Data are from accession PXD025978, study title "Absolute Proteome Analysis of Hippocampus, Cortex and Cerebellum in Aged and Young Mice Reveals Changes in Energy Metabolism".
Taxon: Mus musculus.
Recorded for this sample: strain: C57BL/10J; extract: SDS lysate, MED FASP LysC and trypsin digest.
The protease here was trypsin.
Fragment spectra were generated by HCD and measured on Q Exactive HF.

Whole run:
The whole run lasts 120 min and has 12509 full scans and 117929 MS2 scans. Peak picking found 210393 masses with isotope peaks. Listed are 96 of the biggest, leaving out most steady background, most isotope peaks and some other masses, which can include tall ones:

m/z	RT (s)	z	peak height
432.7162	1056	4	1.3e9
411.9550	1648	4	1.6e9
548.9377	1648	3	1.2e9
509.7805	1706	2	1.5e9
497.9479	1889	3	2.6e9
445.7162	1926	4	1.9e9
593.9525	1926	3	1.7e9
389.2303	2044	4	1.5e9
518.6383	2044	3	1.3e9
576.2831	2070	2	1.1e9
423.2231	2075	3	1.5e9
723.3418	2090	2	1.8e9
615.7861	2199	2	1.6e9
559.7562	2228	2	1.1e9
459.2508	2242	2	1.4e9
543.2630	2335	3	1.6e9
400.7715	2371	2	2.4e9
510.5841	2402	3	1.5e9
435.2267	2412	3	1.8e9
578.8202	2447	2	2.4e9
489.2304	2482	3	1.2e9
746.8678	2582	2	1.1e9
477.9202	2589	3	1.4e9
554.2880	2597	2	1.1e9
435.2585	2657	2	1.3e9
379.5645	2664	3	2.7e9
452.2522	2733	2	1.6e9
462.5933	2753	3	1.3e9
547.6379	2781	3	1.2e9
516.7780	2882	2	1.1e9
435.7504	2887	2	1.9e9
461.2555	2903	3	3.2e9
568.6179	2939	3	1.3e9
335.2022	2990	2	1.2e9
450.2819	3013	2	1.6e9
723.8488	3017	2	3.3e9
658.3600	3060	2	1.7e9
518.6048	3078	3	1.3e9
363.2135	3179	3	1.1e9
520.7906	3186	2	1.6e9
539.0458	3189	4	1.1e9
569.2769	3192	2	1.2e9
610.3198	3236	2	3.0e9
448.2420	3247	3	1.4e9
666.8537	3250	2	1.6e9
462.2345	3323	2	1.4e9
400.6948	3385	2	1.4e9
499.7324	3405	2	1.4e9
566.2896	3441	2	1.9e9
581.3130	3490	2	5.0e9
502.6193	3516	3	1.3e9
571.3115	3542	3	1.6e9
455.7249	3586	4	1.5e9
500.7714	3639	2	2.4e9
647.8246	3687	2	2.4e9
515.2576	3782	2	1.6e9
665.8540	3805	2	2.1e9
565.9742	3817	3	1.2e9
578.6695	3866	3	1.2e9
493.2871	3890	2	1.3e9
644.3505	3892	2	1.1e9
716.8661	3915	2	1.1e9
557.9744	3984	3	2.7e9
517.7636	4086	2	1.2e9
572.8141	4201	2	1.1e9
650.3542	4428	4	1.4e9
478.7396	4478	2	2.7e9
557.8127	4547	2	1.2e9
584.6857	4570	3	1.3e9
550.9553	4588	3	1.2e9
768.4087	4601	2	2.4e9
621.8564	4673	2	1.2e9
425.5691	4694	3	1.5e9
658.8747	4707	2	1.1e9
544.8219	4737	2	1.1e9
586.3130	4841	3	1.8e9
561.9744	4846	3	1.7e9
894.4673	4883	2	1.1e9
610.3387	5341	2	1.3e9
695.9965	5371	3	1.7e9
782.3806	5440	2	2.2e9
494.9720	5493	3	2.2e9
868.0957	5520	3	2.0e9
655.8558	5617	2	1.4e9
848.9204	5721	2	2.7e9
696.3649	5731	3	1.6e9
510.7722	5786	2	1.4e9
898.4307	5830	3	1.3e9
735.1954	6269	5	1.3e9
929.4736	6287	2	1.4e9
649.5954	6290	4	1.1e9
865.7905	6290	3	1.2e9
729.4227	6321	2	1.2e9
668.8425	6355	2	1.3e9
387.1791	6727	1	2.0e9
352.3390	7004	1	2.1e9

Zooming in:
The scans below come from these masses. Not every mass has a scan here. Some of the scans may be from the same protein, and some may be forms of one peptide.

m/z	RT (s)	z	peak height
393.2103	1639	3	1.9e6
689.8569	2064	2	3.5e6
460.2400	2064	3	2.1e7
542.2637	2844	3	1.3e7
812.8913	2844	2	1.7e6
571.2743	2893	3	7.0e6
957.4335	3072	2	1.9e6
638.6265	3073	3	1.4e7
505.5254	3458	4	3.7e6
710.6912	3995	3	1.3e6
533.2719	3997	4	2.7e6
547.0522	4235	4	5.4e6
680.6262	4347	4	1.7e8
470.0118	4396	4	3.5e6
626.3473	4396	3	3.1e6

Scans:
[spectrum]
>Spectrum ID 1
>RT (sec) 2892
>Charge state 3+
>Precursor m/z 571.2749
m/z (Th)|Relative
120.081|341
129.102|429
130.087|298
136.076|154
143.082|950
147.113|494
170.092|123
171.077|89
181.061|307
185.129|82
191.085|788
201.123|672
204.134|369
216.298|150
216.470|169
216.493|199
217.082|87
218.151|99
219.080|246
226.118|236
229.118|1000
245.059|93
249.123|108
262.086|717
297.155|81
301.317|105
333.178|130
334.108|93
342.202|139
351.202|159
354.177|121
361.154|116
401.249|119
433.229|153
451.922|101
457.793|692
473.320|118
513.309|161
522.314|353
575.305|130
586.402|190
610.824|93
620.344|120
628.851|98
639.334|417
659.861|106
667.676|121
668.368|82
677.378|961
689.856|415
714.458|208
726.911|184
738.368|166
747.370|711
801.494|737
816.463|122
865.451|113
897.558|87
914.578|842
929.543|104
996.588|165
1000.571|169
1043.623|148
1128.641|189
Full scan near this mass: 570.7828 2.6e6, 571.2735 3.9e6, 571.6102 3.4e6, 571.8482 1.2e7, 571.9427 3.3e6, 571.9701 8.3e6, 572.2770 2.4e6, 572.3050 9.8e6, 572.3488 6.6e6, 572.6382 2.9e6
Call: SMDTGAGSIREAGGAFGK, very likely
From: ATPase inhibitor, mitochondrial (Atp5if1, O35143)
Fragment ions: immonium F = 120.081; y1-H2O = 129.102; y1-NH3 = 130.087; y1 = 147.113; a2 = 191.085; y2 = 204.134; b2 = 219.080; b3 = 334.108; y3 = 351.202; y12²⁺ = 575.305; y13²⁺ = 610.824; y14²⁺ = 639.334; y15²⁺ = 689.856; y16-H2O²⁺ = 738.368; y16²⁺ = 747.370

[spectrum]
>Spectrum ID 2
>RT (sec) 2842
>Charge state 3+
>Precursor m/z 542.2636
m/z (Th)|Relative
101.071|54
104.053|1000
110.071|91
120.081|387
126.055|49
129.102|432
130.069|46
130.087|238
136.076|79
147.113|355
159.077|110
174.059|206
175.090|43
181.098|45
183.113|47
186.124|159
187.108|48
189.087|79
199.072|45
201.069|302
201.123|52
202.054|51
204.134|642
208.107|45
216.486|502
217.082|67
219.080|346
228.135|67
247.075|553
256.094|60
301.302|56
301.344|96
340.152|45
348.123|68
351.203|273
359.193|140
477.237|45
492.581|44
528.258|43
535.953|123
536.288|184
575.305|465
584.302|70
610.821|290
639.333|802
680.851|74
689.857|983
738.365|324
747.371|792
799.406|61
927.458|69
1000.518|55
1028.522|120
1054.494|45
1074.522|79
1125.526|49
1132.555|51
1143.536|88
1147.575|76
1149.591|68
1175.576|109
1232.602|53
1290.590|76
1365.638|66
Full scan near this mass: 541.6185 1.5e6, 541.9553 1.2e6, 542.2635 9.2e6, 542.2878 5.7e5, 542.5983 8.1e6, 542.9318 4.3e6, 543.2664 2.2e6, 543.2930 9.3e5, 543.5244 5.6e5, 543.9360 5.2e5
Relative to scan 1, the neutral mass is about 87.03 Da lighter. Shared peaks include that scan's y1, y2, y3, y12²⁺, y13²⁺, y14²⁺, y15²⁺ and y16²⁺. Shifted by that mass: scan 1's b3 to 247.075 (b2 here).
Call: MDTGAGSIREAGGAFGK, near certain
From: ATPase inhibitor, mitochondrial (Atp5if1, O35143)
Fragment ions: immonium M = 104.053; immonium F = 120.081; y1-H2O = 129.102; y1-NH3 = 130.087; y1 = 147.113; internal TG = 159.077; internal SI-H2O = 183.113; y2-H2O = 186.124; y2-NH3 = 187.108; internal DT-CO = 189.087; internal DT-H2O = 199.072; internal SI = 201.123; y2 = 204.134; internal DT = 217.082; a2 = 219.080; b2 = 247.075; b3 = 348.123; y3 = 351.203; y6 = 536.288; y12²⁺ = 575.305; y13²⁺ = 610.821; y14²⁺ = 639.333; y15-H2O²⁺ = 680.851; y15²⁺ = 689.857; y16-H2O²⁺ = 738.365; y16²⁺ = 747.371

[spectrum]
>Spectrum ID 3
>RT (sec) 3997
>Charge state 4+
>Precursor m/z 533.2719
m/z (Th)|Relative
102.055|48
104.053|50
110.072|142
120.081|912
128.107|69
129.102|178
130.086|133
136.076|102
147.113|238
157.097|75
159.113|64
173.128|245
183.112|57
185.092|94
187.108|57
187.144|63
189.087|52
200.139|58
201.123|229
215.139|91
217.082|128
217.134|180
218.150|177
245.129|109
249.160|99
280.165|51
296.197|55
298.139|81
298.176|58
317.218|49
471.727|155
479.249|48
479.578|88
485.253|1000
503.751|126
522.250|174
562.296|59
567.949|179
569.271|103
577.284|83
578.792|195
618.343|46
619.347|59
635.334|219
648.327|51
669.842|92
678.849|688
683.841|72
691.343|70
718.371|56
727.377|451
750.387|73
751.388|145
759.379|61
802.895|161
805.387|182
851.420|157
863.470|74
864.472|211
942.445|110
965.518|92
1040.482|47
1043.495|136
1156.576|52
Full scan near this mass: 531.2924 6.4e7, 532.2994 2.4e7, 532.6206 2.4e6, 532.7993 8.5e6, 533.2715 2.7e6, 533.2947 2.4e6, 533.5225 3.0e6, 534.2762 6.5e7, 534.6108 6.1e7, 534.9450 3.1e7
Call: VSELPSDFQQRVSLHMEK, very likely
From: Brain-enriched guanylate kinase-associated protein (Begain, Q68EF6)
Fragment ions: immonium E = 102.055; immonium M = 104.053; immonium H = 110.072; immonium F = 120.081; y1-H2O = 129.102; y1-NH3 = 130.086; y1 = 147.113; a2 = 159.113; b2 = 187.108; internal LPS-H2O = 280.165; b3-H2O = 298.139; internal LPS = 298.176; y14³⁺ = 567.949; y12²⁺ = 759.379; y13²⁺ = 802.895; y14²⁺ = 851.420

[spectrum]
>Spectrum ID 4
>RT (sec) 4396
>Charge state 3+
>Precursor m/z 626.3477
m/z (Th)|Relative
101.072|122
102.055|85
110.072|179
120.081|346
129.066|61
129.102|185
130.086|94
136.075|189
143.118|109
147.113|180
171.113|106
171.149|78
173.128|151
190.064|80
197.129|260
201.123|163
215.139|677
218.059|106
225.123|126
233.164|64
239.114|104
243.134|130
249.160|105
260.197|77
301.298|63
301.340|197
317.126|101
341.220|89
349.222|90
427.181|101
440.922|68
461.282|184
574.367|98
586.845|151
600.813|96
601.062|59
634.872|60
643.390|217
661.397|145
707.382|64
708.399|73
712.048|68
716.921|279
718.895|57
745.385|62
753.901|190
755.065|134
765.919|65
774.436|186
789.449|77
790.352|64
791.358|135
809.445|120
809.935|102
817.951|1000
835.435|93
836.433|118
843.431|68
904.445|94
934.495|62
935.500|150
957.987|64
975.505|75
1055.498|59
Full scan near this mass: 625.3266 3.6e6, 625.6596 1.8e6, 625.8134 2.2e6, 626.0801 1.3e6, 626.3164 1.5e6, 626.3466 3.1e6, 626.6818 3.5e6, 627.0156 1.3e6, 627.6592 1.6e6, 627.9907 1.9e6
Call: ELSDFLRVQQSLGTRK, near certain
From: eIF5-mimic protein 1 (Bzw2, Q91VK1)
Fragment ions: immonium Q = 101.072; a1 = 102.055; immonium F = 120.081; y1-H2O = 129.102; y1-NH3 = 130.086; internal LG-CO = 143.118; y1 = 147.113; internal LG = 171.113; internal LS-CO = 173.128; internal LS = 201.123; a2 = 215.139; b2-H2O = 225.123; b2 = 243.134; b4-H2O = 427.181; y4 = 461.282; y5 = 574.367; y10²⁺ = 586.845; y11-NH3²⁺ = 634.872; y11²⁺ = 643.390; y6 = 661.397; y12²⁺ = 716.921; y13-NH3²⁺ = 765.919; y13²⁺ = 774.436; y7 = 789.449; y14-NH3²⁺ = 809.445; y14²⁺ = 817.951; b7-H2O = 843.431

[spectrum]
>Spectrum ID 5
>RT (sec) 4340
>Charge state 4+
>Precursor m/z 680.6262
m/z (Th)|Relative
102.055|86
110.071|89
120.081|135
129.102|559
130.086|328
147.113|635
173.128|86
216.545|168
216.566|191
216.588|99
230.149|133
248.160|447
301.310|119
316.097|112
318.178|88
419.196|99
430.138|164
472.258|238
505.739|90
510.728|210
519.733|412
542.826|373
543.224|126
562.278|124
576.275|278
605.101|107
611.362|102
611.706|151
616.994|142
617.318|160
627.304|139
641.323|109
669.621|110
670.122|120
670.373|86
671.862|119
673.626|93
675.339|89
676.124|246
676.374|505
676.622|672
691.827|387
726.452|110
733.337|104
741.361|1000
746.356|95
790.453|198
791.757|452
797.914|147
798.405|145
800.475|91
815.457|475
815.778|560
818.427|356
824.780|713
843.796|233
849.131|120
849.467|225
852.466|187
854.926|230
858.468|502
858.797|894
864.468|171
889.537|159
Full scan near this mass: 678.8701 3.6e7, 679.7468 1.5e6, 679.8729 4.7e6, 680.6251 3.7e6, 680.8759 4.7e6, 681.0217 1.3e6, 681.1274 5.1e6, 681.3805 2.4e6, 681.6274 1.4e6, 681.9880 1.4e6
Call: none found

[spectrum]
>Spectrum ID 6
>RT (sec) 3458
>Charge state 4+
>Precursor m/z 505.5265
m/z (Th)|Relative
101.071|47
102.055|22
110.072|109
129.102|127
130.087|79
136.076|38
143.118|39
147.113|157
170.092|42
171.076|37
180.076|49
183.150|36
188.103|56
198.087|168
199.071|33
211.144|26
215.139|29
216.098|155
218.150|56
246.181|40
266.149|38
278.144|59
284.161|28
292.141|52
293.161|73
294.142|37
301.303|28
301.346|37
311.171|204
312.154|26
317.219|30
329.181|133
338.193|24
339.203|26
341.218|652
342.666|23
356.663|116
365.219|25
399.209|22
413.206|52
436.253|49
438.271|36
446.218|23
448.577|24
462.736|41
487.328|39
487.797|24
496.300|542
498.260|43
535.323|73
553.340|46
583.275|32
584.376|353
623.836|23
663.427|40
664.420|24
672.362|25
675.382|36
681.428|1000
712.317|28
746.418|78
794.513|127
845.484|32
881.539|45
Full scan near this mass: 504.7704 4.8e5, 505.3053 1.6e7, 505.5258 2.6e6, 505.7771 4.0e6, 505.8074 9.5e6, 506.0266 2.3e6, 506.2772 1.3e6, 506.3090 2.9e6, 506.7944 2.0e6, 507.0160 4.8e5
Call: RAMSHEIVALNSHLLEAK, very likely
From: Brain-enriched guanylate kinase-associated protein (Begain, Q68EF6)
Fragment ions: immonium E = 102.055; immonium H = 110.072; y1-H2O = 129.102; y1-NH3 = 130.087; y1 = 147.113; y2 = 218.150; b5²⁺ = 292.141; y3-H2O = 329.181; b6²⁺ = 356.663; b7²⁺ = 413.206; b4 = 446.218; b8²⁺ = 462.736; b9²⁺ = 498.260; b5 = 583.275; b6 = 712.317
Likely interfering peptide: QSLPPGLAVK (2+, m/z 505.30): b2 = 216.098; y2 = 246.181; y3 = 317.219; y6 = 584.376; y7 = 681.428; y8 = 794.513; y9 = 881.539

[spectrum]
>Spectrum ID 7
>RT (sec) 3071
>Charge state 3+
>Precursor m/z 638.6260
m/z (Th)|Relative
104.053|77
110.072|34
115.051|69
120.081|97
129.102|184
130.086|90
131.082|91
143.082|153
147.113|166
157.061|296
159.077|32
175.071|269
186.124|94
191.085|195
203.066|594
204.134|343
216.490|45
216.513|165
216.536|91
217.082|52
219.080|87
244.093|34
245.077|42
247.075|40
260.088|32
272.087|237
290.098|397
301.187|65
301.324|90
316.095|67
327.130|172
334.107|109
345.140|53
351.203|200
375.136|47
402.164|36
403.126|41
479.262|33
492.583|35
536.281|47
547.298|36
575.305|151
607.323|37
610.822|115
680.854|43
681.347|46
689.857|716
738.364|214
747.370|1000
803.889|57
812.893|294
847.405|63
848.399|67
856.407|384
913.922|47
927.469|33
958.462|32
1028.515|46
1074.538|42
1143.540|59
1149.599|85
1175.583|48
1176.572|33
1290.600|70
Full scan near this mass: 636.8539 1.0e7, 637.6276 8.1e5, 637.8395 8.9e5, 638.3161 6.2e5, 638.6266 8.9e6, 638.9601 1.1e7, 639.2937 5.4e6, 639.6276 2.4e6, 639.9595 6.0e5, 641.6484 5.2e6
Relative to scan 1, the neutral mass is about 202.05 Da heavier. The peaks in common include scan 1's y1, y2, y3, y12²⁺, y13²⁺, y15²⁺ and y16²⁺.
Call: SDSMDTGAGSIREAGGAFGK, near certain
From: ATPase inhibitor, mitochondrial (Atp5if1, O35143)
Fragment ions: immonium M = 104.053; internal GG = 115.051; immonium F = 120.081; y1-H2O = 129.102; y1-NH3 = 130.086; internal TG-CO = 131.082; y1 = 147.113; internal TG = 159.077; a2 = 175.071; y2-H2O = 186.124; internal SM-CO = 191.085; b2 = 203.066; y2 = 204.134; internal DT = 217.082; internal SM = 219.080; internal MD = 247.075; b3-H2O = 272.087; b3 = 290.098; internal DSM-H2O = 316.095; internal DSM = 334.107; internal DTGA = 345.140; y3 = 351.203; b4-H2O = 403.126; y5 = 479.262; y6 = 536.281; y12²⁺ = 575.305; y7 = 607.323; y13²⁺ = 610.822; y15-H2O²⁺ = 680.854; y15-NH3²⁺ = 681.347; y15²⁺ = 689.857; y16-H2O²⁺ = 738.364; y16²⁺ = 747.370; y17-H2O²⁺ = 803.889; y17²⁺ = 812.893; y18-H2O²⁺ = 847.405; y18²⁺ = 856.407; y19²⁺ = 913.922; y12 = 1149.599

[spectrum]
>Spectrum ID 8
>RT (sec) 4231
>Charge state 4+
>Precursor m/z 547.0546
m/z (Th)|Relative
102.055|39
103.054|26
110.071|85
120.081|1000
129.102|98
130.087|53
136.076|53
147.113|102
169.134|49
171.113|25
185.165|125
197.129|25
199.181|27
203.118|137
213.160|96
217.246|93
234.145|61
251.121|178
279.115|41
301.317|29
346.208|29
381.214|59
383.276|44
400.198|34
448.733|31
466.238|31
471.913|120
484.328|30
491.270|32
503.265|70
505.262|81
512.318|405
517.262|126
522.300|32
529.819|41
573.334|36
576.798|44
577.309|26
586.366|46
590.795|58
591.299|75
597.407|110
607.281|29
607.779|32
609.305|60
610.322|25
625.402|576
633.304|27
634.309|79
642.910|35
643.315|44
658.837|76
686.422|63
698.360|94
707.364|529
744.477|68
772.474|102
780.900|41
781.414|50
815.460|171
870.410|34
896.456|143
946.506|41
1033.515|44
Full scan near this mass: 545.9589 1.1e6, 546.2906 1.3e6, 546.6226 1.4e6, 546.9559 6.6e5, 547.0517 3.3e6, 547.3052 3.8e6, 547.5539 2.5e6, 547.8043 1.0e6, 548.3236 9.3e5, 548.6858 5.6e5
Call: unknown

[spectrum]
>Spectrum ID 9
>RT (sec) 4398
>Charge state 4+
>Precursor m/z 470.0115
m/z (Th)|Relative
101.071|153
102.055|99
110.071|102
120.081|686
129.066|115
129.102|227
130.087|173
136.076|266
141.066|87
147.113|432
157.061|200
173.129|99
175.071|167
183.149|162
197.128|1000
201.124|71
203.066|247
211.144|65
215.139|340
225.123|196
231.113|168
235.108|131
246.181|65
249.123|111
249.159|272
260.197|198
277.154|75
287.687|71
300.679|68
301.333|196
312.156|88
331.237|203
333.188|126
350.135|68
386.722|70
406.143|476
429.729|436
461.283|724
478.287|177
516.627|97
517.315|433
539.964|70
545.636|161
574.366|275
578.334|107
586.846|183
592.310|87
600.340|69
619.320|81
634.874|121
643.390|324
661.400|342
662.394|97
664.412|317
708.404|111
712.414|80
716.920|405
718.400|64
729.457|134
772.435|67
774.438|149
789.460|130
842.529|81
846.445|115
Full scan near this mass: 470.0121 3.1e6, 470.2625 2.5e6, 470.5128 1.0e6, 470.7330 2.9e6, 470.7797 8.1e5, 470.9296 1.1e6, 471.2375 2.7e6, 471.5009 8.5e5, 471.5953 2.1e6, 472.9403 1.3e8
The same neutral mass as scan 4, in a different charge state and at about the same time. Recurring here: scan 4's y4, y5, y6, y7, y10²⁺, y11²⁺, y12²⁺ and y13²⁺.
Call: ELSDFLRVQQSLGTRK, near certain
From: eIF5-mimic protein 1 (Bzw2, Q91VK1)
Fragment ions: immonium Q = 101.071; a1 = 102.055; immonium F = 120.081; y1-H2O = 129.102; y1-NH3 = 130.087; y1 = 147.113; internal LS-CO = 173.129; internal SD-CO = 175.071; internal LS = 201.124; internal SD = 203.066; a2 = 215.139; b2-H2O = 225.123; y5²⁺ = 287.687; b3-H2O = 312.156; internal SDF = 350.135; y7-NH3²⁺ = 386.722; y4 = 461.283; y12³⁺ = 478.287; y13³⁺ = 516.627; y14³⁺ = 545.636; y5 = 574.366; y10-NH3²⁺ = 578.334; y10²⁺ = 586.846; y11-NH3²⁺ = 634.874; y11²⁺ = 643.390; y6 = 661.400; y12-NH3²⁺ = 708.404; y12²⁺ = 716.920; y7-NH3 = 772.435; y13²⁺ = 774.438; y7 = 789.460

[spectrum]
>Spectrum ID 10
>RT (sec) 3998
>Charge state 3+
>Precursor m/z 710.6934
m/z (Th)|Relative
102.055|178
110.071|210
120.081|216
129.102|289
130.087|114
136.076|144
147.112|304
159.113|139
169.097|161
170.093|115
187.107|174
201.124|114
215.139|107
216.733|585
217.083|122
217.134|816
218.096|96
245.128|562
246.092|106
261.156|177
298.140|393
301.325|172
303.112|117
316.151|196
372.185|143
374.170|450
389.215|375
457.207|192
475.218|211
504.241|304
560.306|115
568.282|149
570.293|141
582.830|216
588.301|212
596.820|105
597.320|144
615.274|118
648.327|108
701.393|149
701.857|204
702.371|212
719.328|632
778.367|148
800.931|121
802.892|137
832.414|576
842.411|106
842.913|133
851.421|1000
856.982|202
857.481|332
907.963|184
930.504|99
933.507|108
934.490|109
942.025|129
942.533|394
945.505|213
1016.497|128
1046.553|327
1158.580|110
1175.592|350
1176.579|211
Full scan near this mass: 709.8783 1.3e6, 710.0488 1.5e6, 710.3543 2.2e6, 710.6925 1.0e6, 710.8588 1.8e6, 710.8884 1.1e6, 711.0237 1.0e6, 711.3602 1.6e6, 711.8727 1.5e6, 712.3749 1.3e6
Same neutral mass as scan 3, at another charge and at about the same time. Recurring here: that scan's b2, y1, y13²⁺ and y14²⁺.
Call: VSELPSDFQQRVSLHMEK, very likely
From: Brain-enriched guanylate kinase-associated protein (Begain, Q68EF6)
Fragment ions: immonium E = 102.055; immonium H = 110.071; immonium F = 120.081; y1-H2O = 129.102; y1-NH3 = 130.087; y1 = 147.112; a2 = 159.113; b2-H2O = 169.097; b2 = 187.107; b3-H2O = 298.140; b3 = 316.151; y13²⁺ = 802.892; y14-H2O²⁺ = 842.411; y14-NH3²⁺ = 842.913; y14²⁺ = 851.421; y15²⁺ = 907.963

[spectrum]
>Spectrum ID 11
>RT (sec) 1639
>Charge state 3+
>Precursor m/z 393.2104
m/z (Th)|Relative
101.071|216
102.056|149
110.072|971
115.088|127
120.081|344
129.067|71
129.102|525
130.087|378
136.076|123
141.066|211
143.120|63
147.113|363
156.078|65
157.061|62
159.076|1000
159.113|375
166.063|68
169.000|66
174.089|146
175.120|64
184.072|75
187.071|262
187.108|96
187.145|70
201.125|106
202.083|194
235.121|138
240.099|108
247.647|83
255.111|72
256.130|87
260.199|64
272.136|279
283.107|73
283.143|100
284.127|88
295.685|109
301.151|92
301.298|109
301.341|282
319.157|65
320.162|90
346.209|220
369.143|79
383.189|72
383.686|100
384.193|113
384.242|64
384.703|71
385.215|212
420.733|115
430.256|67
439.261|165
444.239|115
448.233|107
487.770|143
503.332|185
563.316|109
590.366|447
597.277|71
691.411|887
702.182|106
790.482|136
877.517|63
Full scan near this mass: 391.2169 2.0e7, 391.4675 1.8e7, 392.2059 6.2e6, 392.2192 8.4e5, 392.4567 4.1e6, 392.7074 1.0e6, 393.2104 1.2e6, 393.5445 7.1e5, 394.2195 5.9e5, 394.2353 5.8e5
Call: DANSVTSSLRK, near certain
From: eIF5-mimic protein 1 (Bzw2, Q91VK1)
Fragment ions: y1-H2O = 129.102; y1-NH3 = 130.087; y1 = 147.113; a2 = 159.076; b2 = 187.071; b3-H2O = 283.107; internal NSV-H2O = 283.143; y5²⁺ = 295.685; internal NSV = 301.151; y6²⁺ = 346.209; y8-H2O²⁺ = 430.256; y8²⁺ = 439.261; y9-NH3²⁺ = 487.770; y4 = 503.332; y5 = 590.366; y6 = 691.411; y7 = 790.482; y8 = 877.517

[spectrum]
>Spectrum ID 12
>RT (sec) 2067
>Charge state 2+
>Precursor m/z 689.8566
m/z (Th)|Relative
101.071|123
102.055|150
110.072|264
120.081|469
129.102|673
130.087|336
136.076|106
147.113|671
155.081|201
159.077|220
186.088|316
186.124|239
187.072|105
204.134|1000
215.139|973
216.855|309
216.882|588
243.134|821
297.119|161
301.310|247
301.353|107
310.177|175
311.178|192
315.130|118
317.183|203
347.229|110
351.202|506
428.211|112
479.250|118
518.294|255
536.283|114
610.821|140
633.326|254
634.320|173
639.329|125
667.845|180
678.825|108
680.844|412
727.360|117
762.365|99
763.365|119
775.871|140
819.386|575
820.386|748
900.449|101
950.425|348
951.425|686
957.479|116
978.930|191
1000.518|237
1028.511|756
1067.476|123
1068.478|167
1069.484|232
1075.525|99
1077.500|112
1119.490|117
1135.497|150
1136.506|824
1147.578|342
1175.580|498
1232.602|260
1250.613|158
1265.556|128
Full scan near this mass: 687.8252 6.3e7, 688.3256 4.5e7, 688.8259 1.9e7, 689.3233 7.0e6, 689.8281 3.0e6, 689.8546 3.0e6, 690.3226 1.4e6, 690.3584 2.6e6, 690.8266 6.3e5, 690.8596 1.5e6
Relative to scan 2, the neutral mass is about 246.07 Da lighter. The peaks in common include that scan's y1, y2, y3, y6, y13²⁺ and y14²⁺.
Call: TGAGSIREAGGAFGK, near certain
From: ATPase inhibitor, mitochondrial (Atp5if1, O35143)
Fragment ions: immonium E = 102.055; immonium F = 120.081; y1-H2O = 129.102; y1-NH3 = 130.087; y1 = 147.113; b2 = 159.077; internal GAG = 186.088; y2-H2O = 186.124; y2 = 204.134; internal EAGG = 315.130; y3 = 351.202; y6 = 536.283; y13²⁺ = 610.821; y14²⁺ = 639.329; b10 = 900.449; b11 = 957.479; a12 = 1000.518; b12 = 1028.511; a13 = 1147.578; b13 = 1175.580; b14 = 1232.602

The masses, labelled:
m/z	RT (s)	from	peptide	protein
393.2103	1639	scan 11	DANSVTSSLRK	Bzw2
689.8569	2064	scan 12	TGAGSIREAGGAFGK	Atp5if1
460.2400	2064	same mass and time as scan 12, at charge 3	TGAGSIREAGGAFGK	Atp5if1
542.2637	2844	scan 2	MDTGAGSIREAGGAFGK	Atp5if1
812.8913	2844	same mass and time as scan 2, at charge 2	MDTGAGSIREAGGAFGK	Atp5if1
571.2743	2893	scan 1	SMDTGAGSIREAGGAFGK	Atp5if1
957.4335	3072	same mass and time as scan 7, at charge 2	SDSMDTGAGSIREAGGAFGK	Atp5if1
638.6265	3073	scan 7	SDSMDTGAGSIREAGGAFGK	Atp5if1
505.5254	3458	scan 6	RAMSHEIVALNSHLLEAK	Begain
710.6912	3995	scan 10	VSELPSDFQQRVSLHMEK	Begain
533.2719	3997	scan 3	VSELPSDFQQRVSLHMEK	Begain
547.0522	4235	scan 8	no label	-
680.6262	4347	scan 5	no label	-
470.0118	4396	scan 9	ELSDFLRVQQSLGTRK	Bzw2
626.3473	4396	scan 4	ELSDFLRVQQSLGTRK	Bzw2

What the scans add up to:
- Scans 1, 2, 7 and 12: 4 peptides of ATPase inhibitor, mitochondrial (Atp5if1, O35143). These scans cover residues 30-49 of its 106 residues.
- Scans 3, 6 and 10: 2 peptides of Brain-enriched guanylate kinase-associated protein (Begain, Q68EF6). These scans cover residues 90-107 and 143-160 of its 600 residues.
- Scans 4, 9 and 11: 2 peptides of eIF5-mimic protein 1 (Bzw2, Q91VK1). These scans cover residues 199-209 and 241-256 of its 419 residues.